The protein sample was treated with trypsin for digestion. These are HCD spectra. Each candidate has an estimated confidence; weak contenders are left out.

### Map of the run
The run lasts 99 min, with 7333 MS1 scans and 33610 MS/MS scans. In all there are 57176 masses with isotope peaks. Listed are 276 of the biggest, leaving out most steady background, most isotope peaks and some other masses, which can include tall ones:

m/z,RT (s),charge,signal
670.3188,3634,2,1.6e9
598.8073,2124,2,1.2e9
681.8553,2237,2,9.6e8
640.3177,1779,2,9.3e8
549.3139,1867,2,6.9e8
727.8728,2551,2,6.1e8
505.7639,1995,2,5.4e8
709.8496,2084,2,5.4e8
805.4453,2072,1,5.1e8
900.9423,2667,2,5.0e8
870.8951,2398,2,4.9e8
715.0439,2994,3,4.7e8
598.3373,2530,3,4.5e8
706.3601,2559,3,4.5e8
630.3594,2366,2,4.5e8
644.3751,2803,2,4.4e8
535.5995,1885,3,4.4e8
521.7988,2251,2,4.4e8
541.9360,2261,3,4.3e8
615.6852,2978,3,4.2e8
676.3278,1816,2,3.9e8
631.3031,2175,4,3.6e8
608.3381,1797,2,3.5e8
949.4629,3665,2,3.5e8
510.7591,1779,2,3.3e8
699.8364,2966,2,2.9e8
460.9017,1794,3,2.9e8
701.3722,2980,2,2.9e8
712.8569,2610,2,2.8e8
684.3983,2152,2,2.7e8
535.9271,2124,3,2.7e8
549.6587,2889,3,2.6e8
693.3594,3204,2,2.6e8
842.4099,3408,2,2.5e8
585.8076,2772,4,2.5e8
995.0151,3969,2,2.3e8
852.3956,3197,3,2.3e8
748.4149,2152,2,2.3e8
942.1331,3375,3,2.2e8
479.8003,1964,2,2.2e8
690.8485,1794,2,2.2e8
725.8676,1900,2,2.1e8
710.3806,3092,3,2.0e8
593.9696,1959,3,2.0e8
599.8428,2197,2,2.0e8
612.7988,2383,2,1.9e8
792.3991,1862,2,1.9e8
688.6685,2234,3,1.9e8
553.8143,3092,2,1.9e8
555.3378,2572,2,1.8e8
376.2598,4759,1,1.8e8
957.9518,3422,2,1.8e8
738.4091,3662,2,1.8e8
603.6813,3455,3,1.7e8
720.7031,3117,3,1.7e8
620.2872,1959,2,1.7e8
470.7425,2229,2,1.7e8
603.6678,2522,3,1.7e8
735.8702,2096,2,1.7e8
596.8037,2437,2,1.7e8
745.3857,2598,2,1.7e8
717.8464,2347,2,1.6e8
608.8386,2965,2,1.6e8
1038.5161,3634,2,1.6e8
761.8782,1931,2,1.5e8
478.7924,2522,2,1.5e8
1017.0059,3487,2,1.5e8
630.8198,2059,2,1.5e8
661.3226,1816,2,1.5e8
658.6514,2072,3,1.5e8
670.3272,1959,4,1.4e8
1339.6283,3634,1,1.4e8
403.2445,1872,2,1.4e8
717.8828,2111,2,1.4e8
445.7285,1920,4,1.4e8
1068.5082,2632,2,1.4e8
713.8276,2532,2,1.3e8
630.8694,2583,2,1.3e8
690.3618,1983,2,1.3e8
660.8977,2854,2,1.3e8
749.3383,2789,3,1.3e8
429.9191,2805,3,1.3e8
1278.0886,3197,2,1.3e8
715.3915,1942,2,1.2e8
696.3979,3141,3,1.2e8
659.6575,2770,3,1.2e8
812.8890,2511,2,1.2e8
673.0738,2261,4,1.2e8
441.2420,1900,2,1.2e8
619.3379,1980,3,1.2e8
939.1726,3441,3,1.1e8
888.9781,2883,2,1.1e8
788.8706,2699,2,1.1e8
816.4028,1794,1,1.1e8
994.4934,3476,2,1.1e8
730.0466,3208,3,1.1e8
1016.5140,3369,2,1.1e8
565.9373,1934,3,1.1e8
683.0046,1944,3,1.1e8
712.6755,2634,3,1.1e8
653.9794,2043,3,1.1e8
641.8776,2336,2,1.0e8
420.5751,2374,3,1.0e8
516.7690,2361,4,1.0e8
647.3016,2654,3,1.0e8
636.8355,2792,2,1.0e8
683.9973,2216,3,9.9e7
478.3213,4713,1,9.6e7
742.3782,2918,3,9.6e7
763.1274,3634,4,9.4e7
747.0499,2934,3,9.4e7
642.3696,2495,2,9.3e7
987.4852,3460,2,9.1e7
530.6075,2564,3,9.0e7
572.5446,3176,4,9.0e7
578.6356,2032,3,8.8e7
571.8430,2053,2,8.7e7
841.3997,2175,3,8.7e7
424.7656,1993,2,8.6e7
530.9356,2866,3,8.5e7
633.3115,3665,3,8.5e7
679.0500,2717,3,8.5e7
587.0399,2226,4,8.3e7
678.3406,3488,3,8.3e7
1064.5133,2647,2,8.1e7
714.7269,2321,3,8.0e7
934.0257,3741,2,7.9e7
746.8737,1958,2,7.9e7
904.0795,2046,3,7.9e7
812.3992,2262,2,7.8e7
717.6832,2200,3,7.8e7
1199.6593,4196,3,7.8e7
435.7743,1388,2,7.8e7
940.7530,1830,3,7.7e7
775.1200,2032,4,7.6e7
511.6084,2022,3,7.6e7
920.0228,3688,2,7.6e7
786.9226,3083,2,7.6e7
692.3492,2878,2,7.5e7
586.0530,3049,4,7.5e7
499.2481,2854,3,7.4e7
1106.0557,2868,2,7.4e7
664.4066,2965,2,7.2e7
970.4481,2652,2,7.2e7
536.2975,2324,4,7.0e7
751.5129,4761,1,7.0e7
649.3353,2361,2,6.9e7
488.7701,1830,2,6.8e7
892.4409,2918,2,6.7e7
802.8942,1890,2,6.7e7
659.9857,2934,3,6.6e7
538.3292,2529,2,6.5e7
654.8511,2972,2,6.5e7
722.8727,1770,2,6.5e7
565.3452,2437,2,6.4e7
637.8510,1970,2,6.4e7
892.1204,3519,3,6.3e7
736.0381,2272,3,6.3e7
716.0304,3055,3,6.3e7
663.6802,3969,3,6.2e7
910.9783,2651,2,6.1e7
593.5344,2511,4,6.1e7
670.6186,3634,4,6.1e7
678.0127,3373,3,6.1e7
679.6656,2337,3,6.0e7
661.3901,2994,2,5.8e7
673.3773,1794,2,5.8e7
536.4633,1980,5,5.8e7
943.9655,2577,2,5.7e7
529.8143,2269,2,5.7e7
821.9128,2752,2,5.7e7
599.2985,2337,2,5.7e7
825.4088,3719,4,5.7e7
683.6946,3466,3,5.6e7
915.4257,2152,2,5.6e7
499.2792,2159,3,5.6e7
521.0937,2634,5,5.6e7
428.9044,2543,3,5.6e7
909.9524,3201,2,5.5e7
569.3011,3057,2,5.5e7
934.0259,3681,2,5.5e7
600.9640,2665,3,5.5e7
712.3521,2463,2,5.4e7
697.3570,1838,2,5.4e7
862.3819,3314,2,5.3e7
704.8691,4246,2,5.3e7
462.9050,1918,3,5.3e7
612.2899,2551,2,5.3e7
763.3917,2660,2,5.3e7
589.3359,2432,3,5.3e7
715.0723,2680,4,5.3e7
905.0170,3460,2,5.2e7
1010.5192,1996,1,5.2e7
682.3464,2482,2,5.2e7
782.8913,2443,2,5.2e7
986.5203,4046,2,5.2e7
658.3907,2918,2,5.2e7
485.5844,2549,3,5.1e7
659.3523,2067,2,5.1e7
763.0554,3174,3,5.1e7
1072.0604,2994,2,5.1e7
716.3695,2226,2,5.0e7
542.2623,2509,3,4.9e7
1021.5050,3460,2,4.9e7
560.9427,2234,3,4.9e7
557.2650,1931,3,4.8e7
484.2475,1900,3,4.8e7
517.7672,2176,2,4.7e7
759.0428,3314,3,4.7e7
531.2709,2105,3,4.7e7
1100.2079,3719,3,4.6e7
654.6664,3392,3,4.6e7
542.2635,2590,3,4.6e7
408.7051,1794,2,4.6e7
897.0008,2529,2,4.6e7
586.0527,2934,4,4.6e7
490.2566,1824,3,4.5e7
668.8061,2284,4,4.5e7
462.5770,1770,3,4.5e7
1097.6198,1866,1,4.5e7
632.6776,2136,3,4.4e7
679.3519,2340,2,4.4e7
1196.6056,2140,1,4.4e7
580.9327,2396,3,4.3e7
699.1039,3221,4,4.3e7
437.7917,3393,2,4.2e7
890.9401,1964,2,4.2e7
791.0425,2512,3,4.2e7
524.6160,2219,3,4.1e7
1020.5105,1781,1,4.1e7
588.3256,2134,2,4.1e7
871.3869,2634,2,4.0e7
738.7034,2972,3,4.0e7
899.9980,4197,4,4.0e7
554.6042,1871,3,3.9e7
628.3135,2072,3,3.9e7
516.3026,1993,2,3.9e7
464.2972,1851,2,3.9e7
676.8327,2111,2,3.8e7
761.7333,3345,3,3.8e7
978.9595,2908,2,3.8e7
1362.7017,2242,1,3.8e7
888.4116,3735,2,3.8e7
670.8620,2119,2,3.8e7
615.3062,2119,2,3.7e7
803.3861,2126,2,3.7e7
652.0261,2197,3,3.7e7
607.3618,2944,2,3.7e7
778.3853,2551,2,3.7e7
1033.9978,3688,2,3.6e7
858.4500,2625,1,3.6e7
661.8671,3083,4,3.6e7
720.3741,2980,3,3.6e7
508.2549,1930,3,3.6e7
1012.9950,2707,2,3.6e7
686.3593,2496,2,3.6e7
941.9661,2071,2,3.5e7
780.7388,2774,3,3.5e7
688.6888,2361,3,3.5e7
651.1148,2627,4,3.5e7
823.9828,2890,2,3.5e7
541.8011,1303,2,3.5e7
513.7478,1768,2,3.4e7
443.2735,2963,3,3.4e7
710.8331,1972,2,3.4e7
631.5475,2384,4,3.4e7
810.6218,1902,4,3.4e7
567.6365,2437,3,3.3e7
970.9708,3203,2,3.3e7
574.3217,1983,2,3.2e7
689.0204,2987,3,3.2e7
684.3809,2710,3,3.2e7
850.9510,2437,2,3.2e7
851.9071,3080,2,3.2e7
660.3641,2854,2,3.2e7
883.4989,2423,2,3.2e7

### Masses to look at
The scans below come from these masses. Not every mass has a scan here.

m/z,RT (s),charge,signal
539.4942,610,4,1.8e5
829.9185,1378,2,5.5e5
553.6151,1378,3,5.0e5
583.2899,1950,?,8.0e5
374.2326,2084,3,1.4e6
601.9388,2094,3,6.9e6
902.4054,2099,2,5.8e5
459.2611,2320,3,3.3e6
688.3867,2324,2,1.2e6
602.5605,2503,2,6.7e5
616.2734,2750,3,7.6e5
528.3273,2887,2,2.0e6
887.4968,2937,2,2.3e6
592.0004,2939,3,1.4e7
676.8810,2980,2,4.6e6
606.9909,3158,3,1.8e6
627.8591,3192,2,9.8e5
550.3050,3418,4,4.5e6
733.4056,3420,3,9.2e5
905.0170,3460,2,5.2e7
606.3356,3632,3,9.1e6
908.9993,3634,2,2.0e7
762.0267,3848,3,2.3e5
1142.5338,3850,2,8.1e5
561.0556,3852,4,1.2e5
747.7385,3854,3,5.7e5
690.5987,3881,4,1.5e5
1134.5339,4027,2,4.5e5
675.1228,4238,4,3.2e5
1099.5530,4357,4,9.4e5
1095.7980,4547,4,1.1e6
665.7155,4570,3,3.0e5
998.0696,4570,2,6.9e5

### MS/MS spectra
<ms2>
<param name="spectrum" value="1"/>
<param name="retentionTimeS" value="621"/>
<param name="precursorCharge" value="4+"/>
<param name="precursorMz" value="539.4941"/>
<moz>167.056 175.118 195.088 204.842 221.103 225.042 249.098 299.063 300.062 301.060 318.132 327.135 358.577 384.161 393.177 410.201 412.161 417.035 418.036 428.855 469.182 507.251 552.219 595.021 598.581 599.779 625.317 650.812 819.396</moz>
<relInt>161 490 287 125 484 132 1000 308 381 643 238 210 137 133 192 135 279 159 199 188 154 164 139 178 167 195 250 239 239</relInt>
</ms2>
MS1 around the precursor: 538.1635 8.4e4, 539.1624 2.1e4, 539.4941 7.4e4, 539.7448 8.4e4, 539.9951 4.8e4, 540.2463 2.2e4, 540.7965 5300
Peak assignments: 175.118 -> y1 +R; 625.317 -> y5; 819.396 -> y7 +GH; 410.201 -> y7++; 599.779 -> y11++; 249.098 -> b2 +[-17.0265]-QH; 412.161 -> b3 +Y; 469.182 -> b4 +G; 552.219 -> b5-H2O; 327.135 -> b6-H2O++; 221.103 -> a2; 384.161 -> a3; 195.088 -> int. GH
Leading candidate: [-17.0265]-QHYGTTGGATGQGHGHGQQHR
Reliability: high, 90%

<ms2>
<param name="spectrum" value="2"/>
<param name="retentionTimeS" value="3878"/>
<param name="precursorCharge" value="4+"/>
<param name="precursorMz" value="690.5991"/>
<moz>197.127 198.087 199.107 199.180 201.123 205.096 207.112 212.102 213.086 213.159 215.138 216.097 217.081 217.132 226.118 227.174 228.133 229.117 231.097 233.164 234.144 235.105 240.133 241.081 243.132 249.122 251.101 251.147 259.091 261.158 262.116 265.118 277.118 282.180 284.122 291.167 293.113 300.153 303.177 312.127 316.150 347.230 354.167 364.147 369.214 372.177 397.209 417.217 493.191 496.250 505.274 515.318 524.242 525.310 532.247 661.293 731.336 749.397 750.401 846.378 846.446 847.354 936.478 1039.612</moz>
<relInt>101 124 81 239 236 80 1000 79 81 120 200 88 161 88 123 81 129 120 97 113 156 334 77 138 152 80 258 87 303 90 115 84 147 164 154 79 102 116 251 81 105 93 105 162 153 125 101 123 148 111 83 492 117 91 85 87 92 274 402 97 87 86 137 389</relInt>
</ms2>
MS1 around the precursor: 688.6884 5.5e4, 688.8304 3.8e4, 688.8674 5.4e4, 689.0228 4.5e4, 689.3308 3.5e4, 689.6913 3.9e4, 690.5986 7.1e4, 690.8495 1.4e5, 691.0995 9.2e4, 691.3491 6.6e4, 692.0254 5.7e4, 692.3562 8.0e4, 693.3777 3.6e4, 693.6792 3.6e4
Peak assignments: 234.144 -> y2 +SK; 347.230 -> y3 +L; 515.318 -> y5 +PA; 1039.612 -> y10; 846.446 -> y16++; 235.105 -> b2 +SF; 364.147 -> b3 +E; 493.191 -> b4 +E; 201.123 -> y4-NH3++; 207.112 -> a2; 282.180 -> int. PAL; 284.122 -> int. PAD; 300.153 -> int. IAD; 354.167 -> int. EEL-H2O; 369.214 -> int. PALS; 372.177 -> int. EEL; 397.209 -> int. PADL
Leading candidate: SFEELIADYESGELHPADLKPALSK
Reliability: high, 90%

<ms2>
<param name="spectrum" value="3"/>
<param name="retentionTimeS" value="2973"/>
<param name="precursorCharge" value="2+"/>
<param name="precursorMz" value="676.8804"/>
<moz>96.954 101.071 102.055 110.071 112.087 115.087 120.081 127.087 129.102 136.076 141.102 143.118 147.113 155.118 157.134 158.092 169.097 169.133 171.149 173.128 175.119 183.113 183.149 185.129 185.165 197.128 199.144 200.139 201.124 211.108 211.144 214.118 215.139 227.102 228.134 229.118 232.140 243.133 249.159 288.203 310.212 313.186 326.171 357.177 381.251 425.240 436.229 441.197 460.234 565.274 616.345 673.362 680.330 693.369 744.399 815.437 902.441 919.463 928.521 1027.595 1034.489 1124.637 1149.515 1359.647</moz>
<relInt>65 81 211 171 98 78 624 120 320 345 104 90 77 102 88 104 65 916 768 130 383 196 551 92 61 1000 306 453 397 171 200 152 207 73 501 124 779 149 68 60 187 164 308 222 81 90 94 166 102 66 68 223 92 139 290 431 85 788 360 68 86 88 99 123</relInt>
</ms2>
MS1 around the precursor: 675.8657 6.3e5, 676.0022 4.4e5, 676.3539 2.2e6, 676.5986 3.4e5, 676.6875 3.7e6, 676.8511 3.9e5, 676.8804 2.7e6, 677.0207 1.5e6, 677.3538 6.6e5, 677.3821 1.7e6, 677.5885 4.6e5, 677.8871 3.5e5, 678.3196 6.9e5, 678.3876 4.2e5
Peak assignments: 175.119 -> y1 +R; 232.140 -> y2 +G; 616.345 -> y6; 673.362 -> y7 +G; 744.399 -> y8 +A; 815.437 -> y9 +A; 928.521 -> y10 +I; 1027.595 -> y11 +V; 1124.637 -> y12 +P; 229.118 -> b2 +DI; 326.171 -> b3 +P; 425.240 -> b4 +V; 158.092 -> y1-NH3; 211.108 -> b2-H2O; 201.124 -> a2; 228.134 -> int. GGI; 310.212 -> int. IPV; 381.251 -> int. PVIA; 112.087 -> immonium R-NH3
Leading candidate: DIPVIAAGGIVDGR
Reliability: very high, 99%
Probably co-isolated: VVNLELPIDDPEKENFR/3 at m/z 676.36, with 199.144 -> b2; 313.186 -> b3; 436.229 -> y3; 565.274 -> y4; 693.369 -> y5; 919.463 -> y7; 1034.489 -> y8; 1149.515 -> y9; 1359.647 -> y11

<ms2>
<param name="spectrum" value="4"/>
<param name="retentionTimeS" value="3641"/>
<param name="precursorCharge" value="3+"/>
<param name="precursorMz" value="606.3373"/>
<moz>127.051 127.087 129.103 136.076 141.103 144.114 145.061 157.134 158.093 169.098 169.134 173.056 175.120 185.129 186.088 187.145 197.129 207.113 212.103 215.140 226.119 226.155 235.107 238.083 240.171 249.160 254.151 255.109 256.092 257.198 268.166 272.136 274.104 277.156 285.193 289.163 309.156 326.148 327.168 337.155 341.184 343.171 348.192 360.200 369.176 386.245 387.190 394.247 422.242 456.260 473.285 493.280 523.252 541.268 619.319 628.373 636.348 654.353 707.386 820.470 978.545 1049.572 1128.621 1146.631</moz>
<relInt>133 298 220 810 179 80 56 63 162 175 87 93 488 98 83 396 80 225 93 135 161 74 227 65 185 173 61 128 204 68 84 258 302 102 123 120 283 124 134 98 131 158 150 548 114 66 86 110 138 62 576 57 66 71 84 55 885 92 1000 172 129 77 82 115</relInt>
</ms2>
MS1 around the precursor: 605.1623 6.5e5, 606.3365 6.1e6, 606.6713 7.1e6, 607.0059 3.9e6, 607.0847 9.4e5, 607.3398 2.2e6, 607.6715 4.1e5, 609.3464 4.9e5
Peak assignments: 175.120 -> y1 +R; 289.163 -> y2 +N; 360.200 -> y3 +A; 473.285 -> y4 +L; 636.348 -> y5 +Y; 707.386 -> y6 +A; 820.470 -> y7 +I; 978.545 -> y9 +GT; 1049.572 -> y10 +A; 1146.631 -> y11 +P; 173.056 -> b2 +GD; 274.104 -> b3 +T; 387.190 -> b4 +I; 158.093 -> y1-NH3; 272.136 -> y2-NH3; 343.171 -> y3-NH3; 456.260 -> y4-NH3; 619.319 -> y5-NH3; 1128.621 -> y11-H2O; 256.092 -> b3-H2O; 369.176 -> b4-H2O; 541.268 -> b5-NH3; 654.353 -> b6-NH3; 145.061 -> a2; 141.103 -> int. PA-CO; 157.134 -> int. IA-CO; 169.098 -> int. PA; 185.129 -> int. IA; 186.088 -> int. AN; 187.145 -> int. TI-CO; 197.129 -> int. TI-H2O; 207.113 -> int. AY-CO; 215.140 -> int. TI; 226.119 -> int. PAG; 235.107 -> int. AY; 249.160 -> int. YL-CO; 257.198 -> int. IK[+43.0058]-CO; 277.156 -> int. YL; 285.193 -> int. IK[+43.0058]; 327.168 -> int. PAGT; 348.192 -> int. IAY; 136.076 -> immonium Y
Leading candidate: GDTIK[+43.0058]LPAGTIAYLANR
Reliability: high, 90%

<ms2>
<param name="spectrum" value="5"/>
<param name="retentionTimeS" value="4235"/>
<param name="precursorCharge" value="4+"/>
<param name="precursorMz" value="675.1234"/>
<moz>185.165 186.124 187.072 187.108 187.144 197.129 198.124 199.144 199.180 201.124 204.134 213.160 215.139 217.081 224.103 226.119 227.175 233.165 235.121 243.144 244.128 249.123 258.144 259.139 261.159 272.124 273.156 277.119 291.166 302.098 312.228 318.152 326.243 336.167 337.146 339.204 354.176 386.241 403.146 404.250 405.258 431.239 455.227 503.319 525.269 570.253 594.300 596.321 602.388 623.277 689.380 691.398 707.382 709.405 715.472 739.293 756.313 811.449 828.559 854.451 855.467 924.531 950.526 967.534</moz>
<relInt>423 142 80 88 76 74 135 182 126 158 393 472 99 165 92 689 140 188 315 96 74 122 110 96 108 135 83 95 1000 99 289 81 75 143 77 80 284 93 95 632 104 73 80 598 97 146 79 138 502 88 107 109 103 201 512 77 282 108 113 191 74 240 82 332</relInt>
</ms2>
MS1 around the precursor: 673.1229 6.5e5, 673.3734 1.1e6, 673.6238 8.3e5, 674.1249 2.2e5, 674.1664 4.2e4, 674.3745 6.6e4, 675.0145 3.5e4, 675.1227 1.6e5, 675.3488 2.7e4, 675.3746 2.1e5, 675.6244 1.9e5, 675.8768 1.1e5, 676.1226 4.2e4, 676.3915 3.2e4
Peak assignments: 204.134 -> y2 +GK; 291.166 -> y3 +S; 404.250 -> y4 +L; 503.319 -> y5 +V; 602.388 -> y6 +V; 715.472 -> y7 +L; 828.559 -> y8 +I; 689.380 -> y13++; 259.139 -> b2 +SK[+43.0058]; 594.300 -> b5 +PHT; 707.382 -> b6 +I; 854.451 -> b7 +F; 967.534 -> b8 +L; 186.124 -> y2-H2O; 187.108 -> y2-NH3; 273.156 -> y3-H2O; 386.241 -> y4-H2O; 185.165 -> int. LV-CO; 187.072 -> int. DA; 187.144 -> int. TI-CO; 197.129 -> int. TI-H2O; 198.124 -> int. PQ-CO; 199.144 -> int. VV; 199.180 -> int. IL-CO; 201.124 -> int. LS; 213.160 -> int. LV; 215.139 -> int. TI; 217.081 -> int. TD; 226.119 -> int. PQ; 227.175 -> int. IL; 233.165 -> int. IF-CO; 235.121 -> int. PH; 258.144 -> int. LSG; 261.159 -> int. IF; 302.098 -> int. DAD; 312.228 -> int. LVV; 326.243 -> int. ILV; 336.167 -> int. PHT; 339.204 -> int. LPQ; 354.176 -> int. PQQ; 403.146 -> int. TDAD; 455.227 -> int. PQQT; 570.253 -> int. PQQTD; 596.321 -> int. PHTIF; 709.405 -> int. PHTIFL
Leading candidate: SK[+43.0058]PHTIFLPQQTDADFILVVLSGK
Reliability: moderate, 65%
Alternative assignments: [+43.0058]-SKPHTIFLPQQTDADFILVVLSGK, very low, 20%
These differ only in where the modification sits.

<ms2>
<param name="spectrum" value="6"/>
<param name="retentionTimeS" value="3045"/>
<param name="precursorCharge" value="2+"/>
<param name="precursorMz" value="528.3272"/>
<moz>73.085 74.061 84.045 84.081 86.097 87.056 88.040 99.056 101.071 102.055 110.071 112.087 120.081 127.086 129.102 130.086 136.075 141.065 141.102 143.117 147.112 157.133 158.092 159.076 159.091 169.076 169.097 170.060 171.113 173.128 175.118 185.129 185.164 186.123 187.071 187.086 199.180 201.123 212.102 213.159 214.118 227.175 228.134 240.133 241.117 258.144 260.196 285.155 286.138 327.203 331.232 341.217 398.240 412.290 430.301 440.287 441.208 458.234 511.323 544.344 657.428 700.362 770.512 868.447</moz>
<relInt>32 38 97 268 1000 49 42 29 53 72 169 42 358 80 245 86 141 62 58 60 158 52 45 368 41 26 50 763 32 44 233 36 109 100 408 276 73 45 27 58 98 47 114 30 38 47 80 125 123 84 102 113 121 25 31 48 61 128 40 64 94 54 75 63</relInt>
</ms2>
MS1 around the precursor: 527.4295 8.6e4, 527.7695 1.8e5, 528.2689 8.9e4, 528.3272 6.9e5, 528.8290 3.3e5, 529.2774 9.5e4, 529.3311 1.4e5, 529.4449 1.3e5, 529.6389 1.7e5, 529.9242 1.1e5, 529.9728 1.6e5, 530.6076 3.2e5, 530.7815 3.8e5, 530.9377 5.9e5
Peak assignments: 147.112 -> y1 +K; 260.196 -> y2 +I; 331.232 -> y3 +A; 430.301 -> y4 +V; 544.344 -> y5 +N; 657.428 -> y6 +I; 770.512 -> y7 +L; 187.071 -> b2 +DA; 286.138 -> b3 +V; 129.102 -> y1-H2O; 130.086 -> y1-NH3; 412.290 -> y4-H2O; 88.040 -> a1; 159.076 -> a2; 258.144 -> a3; 285.155 -> int. NVA; 327.203 -> int. INV; 341.217 -> int. LIN; 398.240 -> int. INVA; 440.287 -> int. VLIN; 84.081 -> immonium K-NH3; 86.097 -> immonium L/I; 87.056 -> immonium N
Leading candidate: DAVLINVAIK
Reliability: very high, 99%

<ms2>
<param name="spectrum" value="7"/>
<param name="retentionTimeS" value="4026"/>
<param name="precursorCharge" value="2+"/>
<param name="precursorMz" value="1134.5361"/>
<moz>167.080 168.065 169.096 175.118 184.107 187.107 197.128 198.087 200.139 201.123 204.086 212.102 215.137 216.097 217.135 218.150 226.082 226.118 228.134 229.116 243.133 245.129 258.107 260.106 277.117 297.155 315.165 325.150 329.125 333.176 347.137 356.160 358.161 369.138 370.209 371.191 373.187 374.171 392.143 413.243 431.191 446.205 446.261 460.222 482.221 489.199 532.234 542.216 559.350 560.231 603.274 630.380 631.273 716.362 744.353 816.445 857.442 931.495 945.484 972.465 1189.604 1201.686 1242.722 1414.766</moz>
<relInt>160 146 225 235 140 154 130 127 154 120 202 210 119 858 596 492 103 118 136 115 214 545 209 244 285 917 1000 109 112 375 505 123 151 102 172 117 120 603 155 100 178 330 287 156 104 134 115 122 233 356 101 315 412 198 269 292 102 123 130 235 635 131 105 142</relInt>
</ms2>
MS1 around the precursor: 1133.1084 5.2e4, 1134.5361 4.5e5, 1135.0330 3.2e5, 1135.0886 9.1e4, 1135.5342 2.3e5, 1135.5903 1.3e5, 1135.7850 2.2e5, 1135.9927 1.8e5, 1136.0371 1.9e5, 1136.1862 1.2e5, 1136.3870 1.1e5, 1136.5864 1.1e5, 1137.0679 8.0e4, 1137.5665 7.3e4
Peak assignments: 218.150 -> y2 +AK; 333.176 -> y3 +D; 446.261 -> y4 +L; 630.380 -> y6 +AL; 816.445 -> y8 +GE; 945.484 -> y9 +E; 1189.604 -> y11 +PF; 187.107 -> b2 +VS; 315.165 -> b3 +Q; 446.205 -> b4 +M; 200.139 -> y2-H2O; 201.123 -> y2-NH3; 169.096 -> b2-H2O; 297.155 -> b3-H2O; 258.107 -> int. GEA; 329.125 -> int. SQM-H2O; 347.137 -> int. SQM; 356.160 -> int. MIE-H2O; 358.161 -> int. IED; 371.191 -> int. GEAL; 373.187 -> int. QMI; 374.171 -> int. MIE; 392.143 -> int. EDF; 431.191 -> int. PFEG; 460.222 -> int. SQMI; 489.199 -> int. MIED; 560.231 -> int. PFEGE; 631.273 -> int. PFEGEA
Leading candidate: VSQMIEDFEPFEGEALLDAK
Reliability: very high, 99%

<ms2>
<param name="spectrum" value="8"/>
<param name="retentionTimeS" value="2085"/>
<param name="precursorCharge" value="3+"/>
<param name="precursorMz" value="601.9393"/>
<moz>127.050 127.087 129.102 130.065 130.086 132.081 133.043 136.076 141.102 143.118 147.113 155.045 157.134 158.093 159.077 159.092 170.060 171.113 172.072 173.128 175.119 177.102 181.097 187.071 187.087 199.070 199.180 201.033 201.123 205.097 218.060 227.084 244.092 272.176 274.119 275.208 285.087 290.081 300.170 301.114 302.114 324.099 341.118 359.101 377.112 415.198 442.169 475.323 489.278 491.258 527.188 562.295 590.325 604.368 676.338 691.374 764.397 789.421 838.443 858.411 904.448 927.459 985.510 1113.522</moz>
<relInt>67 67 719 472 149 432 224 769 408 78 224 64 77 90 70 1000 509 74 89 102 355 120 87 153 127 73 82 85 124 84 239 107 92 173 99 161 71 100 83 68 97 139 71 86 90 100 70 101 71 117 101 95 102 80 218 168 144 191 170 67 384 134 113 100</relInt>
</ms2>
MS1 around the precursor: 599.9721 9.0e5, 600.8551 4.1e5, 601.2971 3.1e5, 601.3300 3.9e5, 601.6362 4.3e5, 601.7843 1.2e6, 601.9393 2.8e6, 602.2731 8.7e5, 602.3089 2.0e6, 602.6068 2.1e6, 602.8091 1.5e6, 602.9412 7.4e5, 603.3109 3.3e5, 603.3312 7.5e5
Peak assignments: 147.113 -> y1 +K; 275.208 -> y2 +K; 475.323 -> y4 +SL; 604.368 -> y5 +E; 764.397 -> y6 +C[+57.0215]; 927.459 -> y7 +Y; 1113.522 -> y9 +GE; 129.102 -> y1-H2O; 130.086 -> y1-NH3; 527.188 -> b5-NH3; 301.114 -> int. GNE; 359.101 -> int. C[+57.0215]ES-H2O; 377.112 -> int. C[+57.0215]ES; 133.043 -> immonium C(cam); 136.076 -> immonium Y; 159.092 -> immonium W
Leading candidate: WGNEGFGEYC[+57.0215]ESLKK
Reliability: very high, 99%
Probably co-isolated: LWDLNAGTSAR/2 at m/z 602.31, with 175.119 -> y1; 300.170 -> b2; 415.198 -> b3; 491.258 -> y5; 562.295 -> y6; 676.338 -> y7; 789.421 -> y8; 904.448 -> y9

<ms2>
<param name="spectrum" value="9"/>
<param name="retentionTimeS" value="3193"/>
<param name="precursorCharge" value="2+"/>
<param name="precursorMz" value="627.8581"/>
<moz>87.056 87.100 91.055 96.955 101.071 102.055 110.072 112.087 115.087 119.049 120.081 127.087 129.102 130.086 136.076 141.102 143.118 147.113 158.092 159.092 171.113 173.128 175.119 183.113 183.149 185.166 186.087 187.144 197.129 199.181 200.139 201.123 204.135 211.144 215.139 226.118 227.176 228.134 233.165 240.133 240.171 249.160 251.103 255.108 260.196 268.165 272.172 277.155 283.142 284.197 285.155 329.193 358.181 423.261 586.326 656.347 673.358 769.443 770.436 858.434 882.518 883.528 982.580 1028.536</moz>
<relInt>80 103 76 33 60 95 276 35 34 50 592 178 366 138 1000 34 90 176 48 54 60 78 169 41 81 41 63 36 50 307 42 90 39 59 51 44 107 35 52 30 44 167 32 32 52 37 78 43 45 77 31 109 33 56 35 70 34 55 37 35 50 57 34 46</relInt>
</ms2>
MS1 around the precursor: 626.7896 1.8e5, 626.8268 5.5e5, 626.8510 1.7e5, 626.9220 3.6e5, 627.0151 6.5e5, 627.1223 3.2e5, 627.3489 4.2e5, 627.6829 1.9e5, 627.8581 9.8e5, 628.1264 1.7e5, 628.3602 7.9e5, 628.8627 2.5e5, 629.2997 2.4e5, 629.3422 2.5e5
Peak assignments: 147.113 -> y1 +K; 260.196 -> y2 +L; 423.261 -> y3 +Y; 586.326 -> y4 +Y; 673.358 -> y5 +S; 858.434 -> y7 +NA; 1028.536 -> y9 +GL; 227.176 -> b2 +IL; 284.197 -> b3 +G; 129.102 -> y1-H2O; 130.086 -> y1-NH3; 199.181 -> a2; 285.155 -> int. GLN; 87.056 -> immonium N; 136.076 -> immonium Y
Leading candidate: ILGLNASYYLK
Reliability: very high, 99%

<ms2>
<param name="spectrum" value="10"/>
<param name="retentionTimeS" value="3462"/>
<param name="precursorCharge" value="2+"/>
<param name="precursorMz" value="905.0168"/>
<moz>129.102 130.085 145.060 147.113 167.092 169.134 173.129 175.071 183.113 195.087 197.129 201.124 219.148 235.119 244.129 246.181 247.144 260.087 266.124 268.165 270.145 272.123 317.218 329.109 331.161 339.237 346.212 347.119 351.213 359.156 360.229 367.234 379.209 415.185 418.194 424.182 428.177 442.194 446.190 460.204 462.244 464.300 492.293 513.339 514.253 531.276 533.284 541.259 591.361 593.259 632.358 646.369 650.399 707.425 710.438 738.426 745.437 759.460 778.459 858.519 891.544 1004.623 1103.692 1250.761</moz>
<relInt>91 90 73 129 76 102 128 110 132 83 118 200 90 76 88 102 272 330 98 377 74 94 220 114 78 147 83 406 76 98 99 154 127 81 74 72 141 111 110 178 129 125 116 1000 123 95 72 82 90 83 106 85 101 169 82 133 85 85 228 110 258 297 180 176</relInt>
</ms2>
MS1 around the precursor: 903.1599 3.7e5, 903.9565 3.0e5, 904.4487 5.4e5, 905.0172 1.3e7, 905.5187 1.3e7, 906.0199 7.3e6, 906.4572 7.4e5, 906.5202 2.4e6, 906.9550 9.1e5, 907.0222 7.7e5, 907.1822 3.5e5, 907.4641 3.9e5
Peak assignments: 147.113 -> y1 +K; 246.181 -> y2 +V; 317.218 -> y3 +A; 513.339 -> y5 +PV; 650.399 -> y6 +H; 707.425 -> y7 +G; 778.459 -> y8 +A; 891.544 -> y9 +L; 1004.623 -> y10 +I; 1103.692 -> y11 +V; 1250.761 -> y12 +F; 201.124 -> b2 +LS; 460.204 -> b5 +SGD; 129.102 -> y1-H2O; 130.085 -> y1-NH3; 183.113 -> b2-H2O; 270.145 -> b3-H2O; 442.194 -> b5-H2O; 541.259 -> b6-H2O; 173.129 -> a2; 145.060 -> int. SG; 167.092 -> int. GH-CO; 169.134 -> int. PV-CO; 175.071 -> int. SS; 195.087 -> int. GH; 197.129 -> int. PV; 219.148 -> int. VF-CO; 235.119 -> int. HP; 247.144 -> int. VF; 260.087 -> int. SGD; 266.124 -> int. AGH; 268.165 -> int. PVA; 272.123 -> int. GDV; 346.212 -> int. VFV; 347.119 -> int. SSGD; 359.156 -> int. SGDV; 360.229 -> int. FVI; 367.234 -> int. PVAV; 379.209 -> int. LAGH
Leading candidate: LSSGDVFVILAGHPVAVK
Reliability: very high, 99%

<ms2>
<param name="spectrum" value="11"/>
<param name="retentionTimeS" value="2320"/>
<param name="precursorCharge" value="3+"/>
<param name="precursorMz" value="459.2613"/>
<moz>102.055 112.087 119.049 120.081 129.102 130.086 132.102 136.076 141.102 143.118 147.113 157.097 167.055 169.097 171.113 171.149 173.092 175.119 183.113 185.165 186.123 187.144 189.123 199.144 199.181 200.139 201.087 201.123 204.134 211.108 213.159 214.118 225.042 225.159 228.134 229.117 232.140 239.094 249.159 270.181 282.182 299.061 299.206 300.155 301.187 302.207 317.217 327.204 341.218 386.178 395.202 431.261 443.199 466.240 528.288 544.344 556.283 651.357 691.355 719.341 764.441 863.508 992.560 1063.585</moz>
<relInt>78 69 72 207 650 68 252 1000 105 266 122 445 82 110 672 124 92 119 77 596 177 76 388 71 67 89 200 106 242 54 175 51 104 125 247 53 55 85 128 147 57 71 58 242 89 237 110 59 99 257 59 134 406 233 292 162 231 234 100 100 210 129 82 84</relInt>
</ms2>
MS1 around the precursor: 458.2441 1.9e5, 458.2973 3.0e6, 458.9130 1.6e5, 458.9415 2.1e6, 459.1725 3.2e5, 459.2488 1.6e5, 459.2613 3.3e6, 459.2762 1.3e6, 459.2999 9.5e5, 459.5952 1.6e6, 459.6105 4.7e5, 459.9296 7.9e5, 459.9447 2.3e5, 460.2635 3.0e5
Peak assignments: 147.113 -> y1 +K; 204.134 -> y2 +G; 317.217 -> y3 +L; 431.261 -> y4 +N; 544.344 -> y5 +I; 386.178 -> b3 +RND; 443.199 -> b4 +G; 556.283 -> b5 +I; 719.341 -> b6 +Y; 129.102 -> y1-H2O; 130.086 -> y1-NH3; 186.123 -> y2-H2O; 299.206 -> y3-H2O; 528.288 -> a5; 691.355 -> a6; 341.218 -> int. IIN; 112.087 -> immonium R-NH3; 136.076 -> immonium Y
Leading candidate: RNDGIYIINLGK
Reliability: very high, 99%

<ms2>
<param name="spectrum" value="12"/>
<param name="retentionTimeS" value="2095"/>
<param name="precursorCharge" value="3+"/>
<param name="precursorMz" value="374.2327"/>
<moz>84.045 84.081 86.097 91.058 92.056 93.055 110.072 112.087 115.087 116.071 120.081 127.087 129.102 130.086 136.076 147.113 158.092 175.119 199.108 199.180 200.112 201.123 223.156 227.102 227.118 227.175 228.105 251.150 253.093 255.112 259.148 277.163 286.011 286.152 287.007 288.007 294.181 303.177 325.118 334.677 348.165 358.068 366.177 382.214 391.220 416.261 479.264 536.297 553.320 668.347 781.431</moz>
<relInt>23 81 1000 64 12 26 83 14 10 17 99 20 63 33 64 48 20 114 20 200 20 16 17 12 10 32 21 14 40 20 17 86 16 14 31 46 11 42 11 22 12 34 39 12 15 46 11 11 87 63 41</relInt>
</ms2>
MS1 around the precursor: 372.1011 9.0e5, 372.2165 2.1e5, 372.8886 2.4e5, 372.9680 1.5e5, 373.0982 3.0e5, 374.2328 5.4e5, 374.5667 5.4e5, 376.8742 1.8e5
Peak assignments: 175.119 -> y1 +R; 303.177 -> y2 +Q; 416.261 -> y3 +I; 553.320 -> y4 +H; 277.163 -> y4++; 668.347 -> y5 +D; 334.677 -> y5++; 781.431 -> y6 +L; 391.220 -> y6++; 227.175 -> b2 +LL; 158.092 -> y1-NH3; 286.152 -> y2-NH3; 536.297 -> y4-NH3; 382.214 -> y6-H2O++; 199.180 -> a2; 223.156 -> int. HI-CO; 251.150 -> int. HI; 253.093 -> int. DH; 366.177 -> int. LDH; 479.264 -> int. ILDH; 84.045 -> immonium Q-NH3; 86.097 -> immonium L/I; 110.072 -> immonium H; 112.087 -> immonium R-NH3
Leading candidate: LLILDHIQR
Reliability: very high, 99%

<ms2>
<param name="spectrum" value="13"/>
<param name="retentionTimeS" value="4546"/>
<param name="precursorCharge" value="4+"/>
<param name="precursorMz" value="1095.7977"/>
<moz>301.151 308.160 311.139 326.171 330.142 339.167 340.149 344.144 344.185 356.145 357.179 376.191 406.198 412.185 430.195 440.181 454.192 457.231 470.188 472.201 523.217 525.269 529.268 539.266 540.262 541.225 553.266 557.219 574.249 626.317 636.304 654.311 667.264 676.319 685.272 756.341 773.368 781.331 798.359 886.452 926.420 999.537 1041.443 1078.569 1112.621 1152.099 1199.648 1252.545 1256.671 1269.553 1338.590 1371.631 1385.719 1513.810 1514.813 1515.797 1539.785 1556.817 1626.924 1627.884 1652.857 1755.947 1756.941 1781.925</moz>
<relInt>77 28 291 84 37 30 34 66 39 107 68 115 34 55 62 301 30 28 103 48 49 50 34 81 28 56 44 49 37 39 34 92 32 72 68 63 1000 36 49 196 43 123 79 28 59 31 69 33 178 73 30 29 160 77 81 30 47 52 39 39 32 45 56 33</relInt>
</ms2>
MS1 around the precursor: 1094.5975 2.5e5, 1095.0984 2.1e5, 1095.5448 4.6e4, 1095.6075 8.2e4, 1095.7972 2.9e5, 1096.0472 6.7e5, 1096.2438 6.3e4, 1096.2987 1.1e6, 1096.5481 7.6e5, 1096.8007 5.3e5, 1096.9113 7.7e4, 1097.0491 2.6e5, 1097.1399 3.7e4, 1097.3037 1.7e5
Peak assignments: no assignments
Leading candidate: no confident match

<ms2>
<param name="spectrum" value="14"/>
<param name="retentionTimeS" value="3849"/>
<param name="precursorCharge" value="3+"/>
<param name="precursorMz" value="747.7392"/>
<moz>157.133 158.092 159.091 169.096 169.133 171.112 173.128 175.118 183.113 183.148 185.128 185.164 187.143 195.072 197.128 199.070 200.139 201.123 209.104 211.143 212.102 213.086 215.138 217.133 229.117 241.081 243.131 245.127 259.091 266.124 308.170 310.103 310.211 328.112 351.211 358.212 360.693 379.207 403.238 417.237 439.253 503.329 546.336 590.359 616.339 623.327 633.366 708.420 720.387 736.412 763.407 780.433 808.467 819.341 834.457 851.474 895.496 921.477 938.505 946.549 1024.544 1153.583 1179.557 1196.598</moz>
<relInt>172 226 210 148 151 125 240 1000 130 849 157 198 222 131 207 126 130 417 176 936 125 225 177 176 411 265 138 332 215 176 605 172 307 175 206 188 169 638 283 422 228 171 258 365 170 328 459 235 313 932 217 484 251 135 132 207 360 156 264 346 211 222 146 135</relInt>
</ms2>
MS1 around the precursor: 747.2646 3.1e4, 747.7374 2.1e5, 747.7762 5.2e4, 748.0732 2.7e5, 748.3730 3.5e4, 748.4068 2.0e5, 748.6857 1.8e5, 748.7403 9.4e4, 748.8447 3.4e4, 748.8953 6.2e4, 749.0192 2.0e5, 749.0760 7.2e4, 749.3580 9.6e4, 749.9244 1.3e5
Peak assignments: 175.118 -> y1 +R; 546.336 -> y4 +SLK[+43.0058]; 633.366 -> y5 +S; 780.433 -> y6 +F; 851.474 -> y7 +A; 938.505 -> y8 +S; 1196.598 -> y10 +EE; 171.112 -> b2 +LG; 308.170 -> b3 +H; 379.207 -> b4 +A; 623.327 -> b6 +PF; 736.412 -> b7 +I; 417.237 -> b8++ +P; 946.549 -> b9 +L; 158.092 -> y1-NH3; 616.339 -> y5-NH3; 763.407 -> y6-NH3; 921.477 -> y8-NH3; 1179.557 -> y10-NH3; 351.211 -> a4; 708.420 -> a7; 169.096 -> int. AP; 173.128 -> int. SL-CO; 183.113 -> int. SL-H2O; 183.148 -> int. IP-CO; 201.123 -> int. SL; 209.104 -> int. HA; 211.143 -> int. IP; 217.133 -> int. PF-CO; 229.117 -> int. VE; 241.081 -> int. EE-H2O; 245.127 -> int. PF; 259.091 -> int. EE; 266.124 -> int. GHA; 310.211 -> int. PLV; 358.212 -> int. PFI; 439.253 -> int. PLVE
Leading candidate: LGHAPFIPLVEESAFSSLK[+43.0058]R
Reliability: high, 90%

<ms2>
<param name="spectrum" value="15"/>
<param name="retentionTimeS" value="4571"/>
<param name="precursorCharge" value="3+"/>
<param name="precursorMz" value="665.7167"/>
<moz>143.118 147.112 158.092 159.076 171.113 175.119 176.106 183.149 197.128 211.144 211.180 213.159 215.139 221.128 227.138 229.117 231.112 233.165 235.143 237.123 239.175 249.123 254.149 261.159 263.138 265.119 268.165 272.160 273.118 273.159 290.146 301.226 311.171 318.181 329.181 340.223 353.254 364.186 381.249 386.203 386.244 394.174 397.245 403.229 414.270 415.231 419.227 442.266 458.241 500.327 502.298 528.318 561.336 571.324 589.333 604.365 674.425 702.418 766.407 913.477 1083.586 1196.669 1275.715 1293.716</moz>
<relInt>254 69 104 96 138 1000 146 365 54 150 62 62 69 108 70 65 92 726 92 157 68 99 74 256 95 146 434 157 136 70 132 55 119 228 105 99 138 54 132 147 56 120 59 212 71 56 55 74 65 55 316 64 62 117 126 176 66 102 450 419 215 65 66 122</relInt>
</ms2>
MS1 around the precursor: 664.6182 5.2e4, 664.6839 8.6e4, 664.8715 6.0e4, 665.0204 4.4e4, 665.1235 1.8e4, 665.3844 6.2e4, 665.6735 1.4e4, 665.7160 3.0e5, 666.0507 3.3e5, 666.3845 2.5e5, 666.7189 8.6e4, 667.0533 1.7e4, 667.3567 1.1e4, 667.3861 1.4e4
Peak assignments: 175.119 -> y1 +R; 290.146 -> y2 +D; 403.229 -> y3 +L; 502.298 -> y4 +V; 766.407 -> y6 +TY; 913.477 -> y7 +F; 1083.586 -> y9 +GI; 1196.669 -> y10 +L; 1293.716 -> y11 +P; 261.159 -> b2 +FI; 318.181 -> b3 +G; 589.333 -> b6 +ITG; 702.418 -> b7 +L; 158.092 -> y1-NH3; 273.118 -> y2-NH3; 386.203 -> y3-NH3; 1275.715 -> y11-H2O; 571.324 -> b6-H2O; 233.165 -> a2; 561.336 -> a6; 674.425 -> a7; 143.118 -> int. IG-CO; 159.076 -> int. TG; 171.113 -> int. IG; 183.149 -> int. LP-CO; 197.128 -> int. IT-H2O; 211.144 -> int. LP; 213.159 -> int. VL; 215.139 -> int. IT; 221.128 -> int. FT-CO; 229.117 -> int. LD; 231.112 -> int. FT-H2O; 235.143 -> int. YV-CO; 237.123 -> int. TY-CO; 249.123 -> int. FT; 254.149 -> int. GIT-H2O; 263.138 -> int. YV; 265.119 -> int. TY; 268.165 -> int. GLP; 272.160 -> int. GIT; 329.181 -> int. GITG; 364.186 -> int. TYV; 381.249 -> int. GLPL; 419.227 -> int. GIFT; 528.318 -> int. PLGIF
Leading candidate: FIGITGLPLGIFTYVLDR
Reliability: very high, 99%

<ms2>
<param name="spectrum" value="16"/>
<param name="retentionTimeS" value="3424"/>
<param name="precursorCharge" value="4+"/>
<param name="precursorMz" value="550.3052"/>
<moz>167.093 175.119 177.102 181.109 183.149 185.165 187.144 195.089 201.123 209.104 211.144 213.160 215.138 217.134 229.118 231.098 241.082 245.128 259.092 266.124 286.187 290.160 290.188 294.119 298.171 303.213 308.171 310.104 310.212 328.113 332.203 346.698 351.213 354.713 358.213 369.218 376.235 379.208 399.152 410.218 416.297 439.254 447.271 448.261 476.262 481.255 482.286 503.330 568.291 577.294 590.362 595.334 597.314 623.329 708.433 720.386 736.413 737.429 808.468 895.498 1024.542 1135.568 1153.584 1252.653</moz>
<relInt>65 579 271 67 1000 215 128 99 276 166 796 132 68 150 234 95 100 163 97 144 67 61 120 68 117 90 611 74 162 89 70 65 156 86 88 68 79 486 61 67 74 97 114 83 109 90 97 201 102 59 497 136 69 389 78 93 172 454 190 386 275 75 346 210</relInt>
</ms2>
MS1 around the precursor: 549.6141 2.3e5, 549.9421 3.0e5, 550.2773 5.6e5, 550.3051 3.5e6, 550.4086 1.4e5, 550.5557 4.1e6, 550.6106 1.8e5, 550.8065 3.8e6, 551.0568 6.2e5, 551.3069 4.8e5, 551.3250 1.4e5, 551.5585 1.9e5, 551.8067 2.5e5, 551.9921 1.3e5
Relative to scan 14, this peptide measures about 43.00 Da lighter. Recurring here: that scan's b3, b4, b6, b7 and y1. Shifted by that mass: scan 14's y4 to 503.330, y5 to 590.362, y6 to 737.429, y7 to 808.468, y8 to 895.498.
Peak assignments: 175.119 -> y1 +R; 303.213 -> y2 +K; 416.297 -> y3 +L; 503.330 -> y4 +S; 590.362 -> y5 +S; 737.429 -> y6 +F; 369.218 -> y6++; 808.468 -> y7 +A; 895.498 -> y8 +S; 1024.542 -> y9 +E; 1153.584 -> y10 +E; 577.294 -> y10++; 1252.653 -> y11 +V; 308.171 -> b3 +LGH; 379.208 -> b4 +A; 476.262 -> b5 +P; 623.329 -> b6 +F; 736.413 -> b7 +I; 286.187 -> y2-NH3; 1135.568 -> y10-H2O; 568.291 -> y10-H2O++; 290.160 -> b3-H2O; 351.213 -> a4; 595.334 -> a6; 167.093 -> int. GH-CO; 181.109 -> int. HA-CO; 183.149 -> int. IP-CO; 185.165 -> int. LV-CO; 195.089 -> int. GH; 201.123 -> int. SL; 209.104 -> int. HA; 211.144 -> int. IP; 213.160 -> int. LV; 217.134 -> int. PF-CO; 229.118 -> int. VE; 231.098 -> int. EE-CO; 241.082 -> int. EE-H2O; 245.128 -> int. PF; 259.092 -> int. EE; 266.124 -> int. GHA; 310.212 -> int. PLV; 358.213 -> int. PFI; 439.254 -> int. PLVE
Leading candidate: LGHAPFIPLVEESAFSSLKR
Reliability: very high, 99%

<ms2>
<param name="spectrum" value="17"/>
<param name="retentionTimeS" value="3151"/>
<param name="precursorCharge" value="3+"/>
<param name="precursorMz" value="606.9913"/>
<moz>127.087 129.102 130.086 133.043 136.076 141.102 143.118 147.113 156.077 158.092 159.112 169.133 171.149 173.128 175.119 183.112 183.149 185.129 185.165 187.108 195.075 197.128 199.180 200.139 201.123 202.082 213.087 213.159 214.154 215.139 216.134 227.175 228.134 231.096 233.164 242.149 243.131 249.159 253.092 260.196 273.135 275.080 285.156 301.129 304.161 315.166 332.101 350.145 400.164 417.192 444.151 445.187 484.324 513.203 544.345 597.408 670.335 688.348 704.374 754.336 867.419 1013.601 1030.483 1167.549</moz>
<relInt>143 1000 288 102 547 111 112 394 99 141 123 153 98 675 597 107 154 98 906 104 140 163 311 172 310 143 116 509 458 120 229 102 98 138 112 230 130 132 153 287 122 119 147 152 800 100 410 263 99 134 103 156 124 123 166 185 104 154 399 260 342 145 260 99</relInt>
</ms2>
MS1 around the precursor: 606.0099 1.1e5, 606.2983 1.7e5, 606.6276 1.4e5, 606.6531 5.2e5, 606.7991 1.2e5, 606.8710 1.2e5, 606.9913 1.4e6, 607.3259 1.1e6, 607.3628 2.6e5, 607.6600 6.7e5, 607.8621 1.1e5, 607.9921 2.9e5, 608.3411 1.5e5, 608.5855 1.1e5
Peak assignments: 147.113 -> y1 +K; 260.196 -> y2 +L; 544.345 -> y5 +NGI; 704.374 -> y6 +C[+57.0215]; 216.134 -> b2 +SK; 688.348 -> b6; 129.102 -> y1-H2O; 130.086 -> y1-NH3; 670.335 -> b6-H2O; 133.043 -> immonium C(cam)
Leading candidate: SKIETELSNIC[+57.0215]NGILK
Reliability: high, 90%

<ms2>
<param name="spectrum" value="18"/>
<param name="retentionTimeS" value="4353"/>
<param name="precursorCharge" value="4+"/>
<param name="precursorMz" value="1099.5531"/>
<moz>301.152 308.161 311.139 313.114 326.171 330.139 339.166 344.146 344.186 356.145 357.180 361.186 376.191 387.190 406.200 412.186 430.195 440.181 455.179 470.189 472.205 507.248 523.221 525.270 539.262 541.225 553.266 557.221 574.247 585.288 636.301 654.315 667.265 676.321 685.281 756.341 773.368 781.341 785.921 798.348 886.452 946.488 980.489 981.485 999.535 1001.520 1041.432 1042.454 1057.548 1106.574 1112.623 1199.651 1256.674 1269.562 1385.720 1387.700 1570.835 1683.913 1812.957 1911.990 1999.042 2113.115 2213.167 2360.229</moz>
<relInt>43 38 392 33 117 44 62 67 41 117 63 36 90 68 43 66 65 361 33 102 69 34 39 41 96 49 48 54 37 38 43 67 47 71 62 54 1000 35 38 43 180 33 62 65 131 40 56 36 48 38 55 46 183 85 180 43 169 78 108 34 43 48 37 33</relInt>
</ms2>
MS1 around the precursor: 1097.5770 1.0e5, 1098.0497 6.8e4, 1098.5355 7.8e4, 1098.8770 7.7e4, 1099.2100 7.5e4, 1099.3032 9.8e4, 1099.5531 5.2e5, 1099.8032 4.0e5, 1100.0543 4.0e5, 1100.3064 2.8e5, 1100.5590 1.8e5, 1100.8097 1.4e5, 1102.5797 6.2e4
Peak assignments: 376.191 -> y3 +NSR; 539.262 -> y4 +Y; 676.321 -> y5 +H; 773.368 -> y6 +P; 387.190 -> y6++; 886.452 -> y7 +L; 999.535 -> y8 +L; 1112.623 -> y9 +L; 1199.651 -> y10 +S; 1256.674 -> y11 +G; 1385.720 -> y12 +E; 1057.548 -> y18++; 2213.167 -> y19 +V; 2360.229 -> y20 +F; 311.139 -> b2 +FY; 440.181 -> b3 +E; 553.266 -> b4 +I; 654.315 -> b5 +T; 756.341 -> y6-NH3; 636.301 -> b5-H2O; 412.186 -> a3; 525.270 -> a4; 301.152 -> int. VNS; 330.139 -> int. NSQ; 344.146 -> int. DLD; 356.145 -> int. PEE; 357.180 -> int. LQD; 361.186 -> int. FVN; 406.200 -> int. YEI; 430.195 -> int. NSVE; 470.189 -> int. PEEN; 472.205 -> int. QDLD; 507.248 -> int. YEIT; 557.221 -> int. PEENS; 685.281 -> int. PEENSQ
Leading candidate: FYEITPEENSQLQDLDIFVNSVEIK[+58.0055]EGSLLLPHYNSR
Reliability: very low, 35%

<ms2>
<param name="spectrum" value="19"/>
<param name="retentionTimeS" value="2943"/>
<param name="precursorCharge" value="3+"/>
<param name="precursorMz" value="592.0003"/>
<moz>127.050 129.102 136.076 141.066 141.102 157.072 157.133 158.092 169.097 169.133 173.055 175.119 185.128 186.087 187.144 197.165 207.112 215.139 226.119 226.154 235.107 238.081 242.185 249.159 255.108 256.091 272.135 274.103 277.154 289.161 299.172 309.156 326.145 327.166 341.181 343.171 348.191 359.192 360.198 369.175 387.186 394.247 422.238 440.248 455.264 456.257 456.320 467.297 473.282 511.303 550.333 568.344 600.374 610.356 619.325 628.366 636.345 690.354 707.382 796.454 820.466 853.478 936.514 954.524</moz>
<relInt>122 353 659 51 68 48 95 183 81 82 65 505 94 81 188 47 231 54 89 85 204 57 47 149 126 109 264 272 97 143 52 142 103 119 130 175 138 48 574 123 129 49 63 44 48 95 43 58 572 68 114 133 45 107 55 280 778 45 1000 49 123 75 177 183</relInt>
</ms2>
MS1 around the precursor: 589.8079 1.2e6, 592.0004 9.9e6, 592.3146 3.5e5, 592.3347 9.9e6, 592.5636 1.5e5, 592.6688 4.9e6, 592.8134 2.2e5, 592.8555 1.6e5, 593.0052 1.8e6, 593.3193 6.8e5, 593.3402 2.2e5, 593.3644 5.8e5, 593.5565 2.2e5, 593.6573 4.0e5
Compared with scan 4, the neutral mass is about 43.01 Da lighter. The peaks in common include that scan's b4, y1, y2, y3, y4, y5, y6 and y7.
Peak assignments: 175.119 -> y1 +R; 289.161 -> y2 +N; 360.198 -> y3 +A; 473.282 -> y4 +L; 636.345 -> y5 +Y; 707.382 -> y6 +A; 820.466 -> y7 +I; 173.055 -> b2 +GD; 274.103 -> b3 +T; 387.186 -> b4 +I; 628.366 -> b6 +KL; 796.454 -> b8 +PA; 853.478 -> b9 +G; 954.524 -> b10 +T; 158.092 -> y1-NH3; 272.135 -> y2-NH3; 343.171 -> y3-NH3; 456.257 -> y4-NH3; 619.325 -> y5-NH3; 690.354 -> y6-NH3; 256.091 -> b3-H2O; 369.175 -> b4-H2O; 610.356 -> b6-H2O; 936.514 -> b10-H2O; 359.192 -> a4; 600.374 -> a6; 141.102 -> int. PA-CO; 157.133 -> int. IA-CO; 169.097 -> int. PA; 185.128 -> int. IA; 186.087 -> int. AN; 187.144 -> int. TI-CO; 207.112 -> int. AY-CO; 215.139 -> int. TI; 226.119 -> int. PAG; 235.107 -> int. AY; 242.185 -> int. IK; 249.159 -> int. YL-CO; 277.154 -> int. YL; 299.172 -> int. LAN; 327.166 -> int. PAGT; 348.191 -> int. IAY; 440.248 -> int. PAGTI; 456.320 -> int. TIKL; 136.076 -> immonium Y
Leading candidate: GDTIKLPAGTIAYLANR
Reliability: very high, 99%

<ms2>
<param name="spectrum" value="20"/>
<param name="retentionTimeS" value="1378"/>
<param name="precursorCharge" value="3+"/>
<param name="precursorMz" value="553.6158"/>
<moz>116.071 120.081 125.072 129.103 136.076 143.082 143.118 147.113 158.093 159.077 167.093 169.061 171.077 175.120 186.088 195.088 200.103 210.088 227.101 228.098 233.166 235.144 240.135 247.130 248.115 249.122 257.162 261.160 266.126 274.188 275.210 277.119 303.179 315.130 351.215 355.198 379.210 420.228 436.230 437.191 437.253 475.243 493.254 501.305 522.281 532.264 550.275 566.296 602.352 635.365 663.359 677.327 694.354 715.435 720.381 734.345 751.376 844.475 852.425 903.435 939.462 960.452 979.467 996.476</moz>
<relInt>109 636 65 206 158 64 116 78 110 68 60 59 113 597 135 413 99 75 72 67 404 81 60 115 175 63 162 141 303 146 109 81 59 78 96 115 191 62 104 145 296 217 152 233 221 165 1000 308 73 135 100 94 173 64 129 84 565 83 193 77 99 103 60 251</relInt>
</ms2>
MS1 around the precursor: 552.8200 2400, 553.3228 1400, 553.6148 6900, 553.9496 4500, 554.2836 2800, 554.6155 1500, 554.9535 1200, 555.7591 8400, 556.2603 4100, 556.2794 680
Peak assignments: 175.120 -> y1 +R; 274.188 -> y2 +V; 437.253 -> y3 +Y; 566.296 -> y4 +E; 694.354 -> y5 +Q; 751.376 -> y6 +G; 852.425 -> y7 +T; 939.462 -> y8 +S; 996.476 -> y9 +G; 195.088 -> b2 +HG; 266.126 -> b3 +A; 379.210 -> b4 +I; 436.230 -> b5 +G; 493.254 -> b6 +G; 247.130 -> b6++; 550.275 -> b7 +G; 663.359 -> b8 +I; 720.381 -> b9 +G; 158.093 -> y1-NH3; 257.162 -> y2-NH3; 420.228 -> y3-NH3; 677.327 -> y5-NH3; 734.345 -> y6-NH3; 248.115 -> b3-H2O; 475.243 -> b6-H2O; 532.264 -> b7-H2O; 167.093 -> a2; 351.215 -> a4; 522.281 -> a7; 635.365 -> a8; 159.077 -> int. TG; 186.088 -> int. GQ; 315.130 -> int. GQE; 136.076 -> immonium Y
Leading candidate: HGAIGGGIGSTGQEYVR
Reliability: very high, 99%

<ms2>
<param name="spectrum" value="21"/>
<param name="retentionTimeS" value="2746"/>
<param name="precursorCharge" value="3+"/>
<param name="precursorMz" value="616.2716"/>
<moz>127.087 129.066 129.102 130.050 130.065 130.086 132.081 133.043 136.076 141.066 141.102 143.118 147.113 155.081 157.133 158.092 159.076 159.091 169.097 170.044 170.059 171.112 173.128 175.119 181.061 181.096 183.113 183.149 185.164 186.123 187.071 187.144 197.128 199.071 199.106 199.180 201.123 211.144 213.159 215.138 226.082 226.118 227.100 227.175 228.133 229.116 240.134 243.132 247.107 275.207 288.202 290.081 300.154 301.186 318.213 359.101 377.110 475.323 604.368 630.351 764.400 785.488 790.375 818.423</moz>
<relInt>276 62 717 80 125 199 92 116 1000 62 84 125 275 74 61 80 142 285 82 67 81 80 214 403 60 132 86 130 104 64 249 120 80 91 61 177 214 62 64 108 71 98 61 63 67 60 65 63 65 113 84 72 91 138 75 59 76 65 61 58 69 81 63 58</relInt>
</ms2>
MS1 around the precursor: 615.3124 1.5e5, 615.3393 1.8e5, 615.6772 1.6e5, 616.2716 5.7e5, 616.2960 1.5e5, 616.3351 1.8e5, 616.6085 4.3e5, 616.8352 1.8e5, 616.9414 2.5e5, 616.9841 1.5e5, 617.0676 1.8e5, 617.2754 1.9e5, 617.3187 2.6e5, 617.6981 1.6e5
Peak assignments: no assignments
Leading candidate: no reliable match

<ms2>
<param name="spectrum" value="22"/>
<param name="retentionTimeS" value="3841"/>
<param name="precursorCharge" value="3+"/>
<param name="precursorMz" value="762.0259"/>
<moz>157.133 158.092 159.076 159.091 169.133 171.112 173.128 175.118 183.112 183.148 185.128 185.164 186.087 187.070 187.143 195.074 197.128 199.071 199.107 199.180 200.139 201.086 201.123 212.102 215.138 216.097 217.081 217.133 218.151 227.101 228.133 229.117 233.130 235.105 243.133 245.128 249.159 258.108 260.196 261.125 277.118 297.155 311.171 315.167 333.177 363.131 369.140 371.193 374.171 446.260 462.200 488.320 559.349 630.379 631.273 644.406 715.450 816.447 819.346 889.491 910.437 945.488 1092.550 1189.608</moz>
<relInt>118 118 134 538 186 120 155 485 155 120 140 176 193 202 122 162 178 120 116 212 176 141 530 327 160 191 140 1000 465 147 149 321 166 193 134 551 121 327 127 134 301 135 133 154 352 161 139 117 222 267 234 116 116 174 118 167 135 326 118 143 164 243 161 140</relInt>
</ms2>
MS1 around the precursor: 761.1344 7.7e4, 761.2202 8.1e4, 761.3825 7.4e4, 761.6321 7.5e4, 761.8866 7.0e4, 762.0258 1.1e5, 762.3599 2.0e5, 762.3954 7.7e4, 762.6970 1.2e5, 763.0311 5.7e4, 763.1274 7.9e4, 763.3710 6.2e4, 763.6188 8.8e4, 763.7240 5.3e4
Relative to scan 7, the neutral mass is about 16.00 Da heavier. Recurring here: scan 7's b3, y2, y3, y4, y6, y8, y9 and y11. Moved by the same mass: scan 7's b4 to 462.200.
Peak assignments: 218.151 -> y2 +AK; 333.177 -> y3 +D; 446.260 -> y4 +L; 559.349 -> y5 +L; 630.379 -> y6 +A; 816.447 -> y8 +GE; 945.488 -> y9 +E; 1092.550 -> y10 +F; 1189.608 -> y11 +P; 315.167 -> b3 +VSQ; 462.200 -> b4 +M[+15.9949]; 819.346 -> b7 +IED; 200.139 -> y2-H2O; 201.123 -> y2-NH3; 297.155 -> b3-H2O; 258.108 -> int. GEA; 363.131 -> int. SQM[+15.9949]; 371.193 -> int. GEAL; 374.171 -> int. FEP; 631.273 -> int. PFEGEA
Leading candidate: VSQM[+15.9949]IEDFEPFEGEALLDAK
Reliability: very high, 99%

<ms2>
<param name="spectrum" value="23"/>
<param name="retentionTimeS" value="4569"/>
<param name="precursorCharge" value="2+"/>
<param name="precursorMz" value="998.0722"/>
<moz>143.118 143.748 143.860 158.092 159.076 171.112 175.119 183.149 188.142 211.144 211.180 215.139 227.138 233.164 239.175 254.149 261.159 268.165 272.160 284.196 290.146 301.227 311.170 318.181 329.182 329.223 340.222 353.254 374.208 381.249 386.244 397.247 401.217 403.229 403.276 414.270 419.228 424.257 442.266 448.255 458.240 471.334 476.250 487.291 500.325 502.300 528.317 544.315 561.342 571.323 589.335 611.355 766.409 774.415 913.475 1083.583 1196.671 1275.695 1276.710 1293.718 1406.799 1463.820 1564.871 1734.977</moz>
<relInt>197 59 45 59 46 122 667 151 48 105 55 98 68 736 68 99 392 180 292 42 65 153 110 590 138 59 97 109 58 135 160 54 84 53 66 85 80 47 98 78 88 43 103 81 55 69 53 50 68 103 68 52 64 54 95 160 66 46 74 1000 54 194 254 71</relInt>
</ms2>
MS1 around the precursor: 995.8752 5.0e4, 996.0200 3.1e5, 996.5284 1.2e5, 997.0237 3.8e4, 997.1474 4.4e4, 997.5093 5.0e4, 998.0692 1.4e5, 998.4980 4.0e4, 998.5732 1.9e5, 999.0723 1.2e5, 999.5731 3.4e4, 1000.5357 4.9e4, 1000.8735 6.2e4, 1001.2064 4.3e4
The same neutral mass as scan 15, at another charge and at about the same time. Shared peaks include that scan's y2, y3, y4, y6, y7, y9, y10 and y11.
Peak assignments: 175.119 -> y1 +R; 290.146 -> y2 +D; 403.229 -> y3 +L; 502.300 -> y4 +V; 766.409 -> y6 +TY; 913.475 -> y7 +F; 1083.583 -> y9 +GI; 1196.671 -> y10 +L; 1293.718 -> y11 +P; 1406.799 -> y12 +L; 1463.820 -> y13 +G; 1564.871 -> y14 +T; 1734.977 -> y16 +GI; 261.159 -> b2 +FI; 318.181 -> b3 +G; 589.335 -> b6 +ITG; 158.092 -> y1-NH3; 571.323 -> b6-H2O; 233.164 -> a2; 561.342 -> a6; 143.118 -> int. IG-CO; 159.076 -> int. TG; 171.112 -> int. IG; 183.149 -> int. LP-CO; 211.144 -> int. LP; 215.139 -> int. IT; 254.149 -> int. GIT-H2O; 268.165 -> int. GLP; 272.160 -> int. GIT; 284.196 -> int. IGI; 329.182 -> int. GITG; 381.249 -> int. GLPL; 419.228 -> int. GIFT; 528.317 -> int. PLGIF
Leading candidate: FIGITGLPLGIFTYVLDR
Reliability: very high, 99%

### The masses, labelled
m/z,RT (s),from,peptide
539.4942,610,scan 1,[-17.0265]-QHYGTTGGATGQGHGHGQQHR
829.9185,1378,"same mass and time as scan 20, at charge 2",HGAIGGGIGSTGQEYVR
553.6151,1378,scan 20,HGAIGGGIGSTGQEYVR
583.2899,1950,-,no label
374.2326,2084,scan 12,LLILDHIQR
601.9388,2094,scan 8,WGNEGFGEYC[+57.0215]ESLKK
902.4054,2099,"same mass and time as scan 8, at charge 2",WGNEGFGEYC[+57.0215]ESLKK
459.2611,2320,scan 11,RNDGIYIINLGK
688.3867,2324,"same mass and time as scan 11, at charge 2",RNDGIYIINLGK
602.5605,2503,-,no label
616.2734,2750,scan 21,no label
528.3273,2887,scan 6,DAVLINVAIK
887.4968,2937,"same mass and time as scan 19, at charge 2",GDTIKLPAGTIAYLANR
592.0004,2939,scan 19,GDTIKLPAGTIAYLANR
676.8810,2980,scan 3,DIPVIAAGGIVDGR
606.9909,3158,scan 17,SKIETELSNIC[+57.0215]NGILK
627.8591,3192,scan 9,ILGLNASYYLK
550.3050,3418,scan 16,LGHAPFIPLVEESAFSSLKR
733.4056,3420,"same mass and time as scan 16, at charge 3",LGHAPFIPLVEESAFSSLKR
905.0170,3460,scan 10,LSSGDVFVILAGHPVAVK
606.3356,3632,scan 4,GDTIK[+43.0058]LPAGTIAYLANR
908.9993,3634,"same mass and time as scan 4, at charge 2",GDTIK[+43.0058]LPAGTIAYLANR
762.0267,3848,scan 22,VSQM[+15.9949]IEDFEPFEGEALLDAK
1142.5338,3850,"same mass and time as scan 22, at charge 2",VSQM[+15.9949]IEDFEPFEGEALLDAK
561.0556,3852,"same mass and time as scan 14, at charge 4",LGHAPFIPLVEESAFSSLK[+43.0058]R
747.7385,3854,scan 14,LGHAPFIPLVEESAFSSLK[+43.0058]R
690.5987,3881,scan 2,SFEELIADYESGELHPADLKPALSK
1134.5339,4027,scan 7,VSQMIEDFEPFEGEALLDAK
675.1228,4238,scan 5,SK[+43.0058]PHTIFLPQQTDADFILVVLSGK (site uncertain)
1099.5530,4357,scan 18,FYEITPEENSQLQDLDIFVNSVEIK[+58.0055]EGSLLLPHYNSR (only a guess)
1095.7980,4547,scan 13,no label
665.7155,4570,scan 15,FIGITGLPLGIFTYVLDR
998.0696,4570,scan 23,FIGITGLPLGIFTYVLDR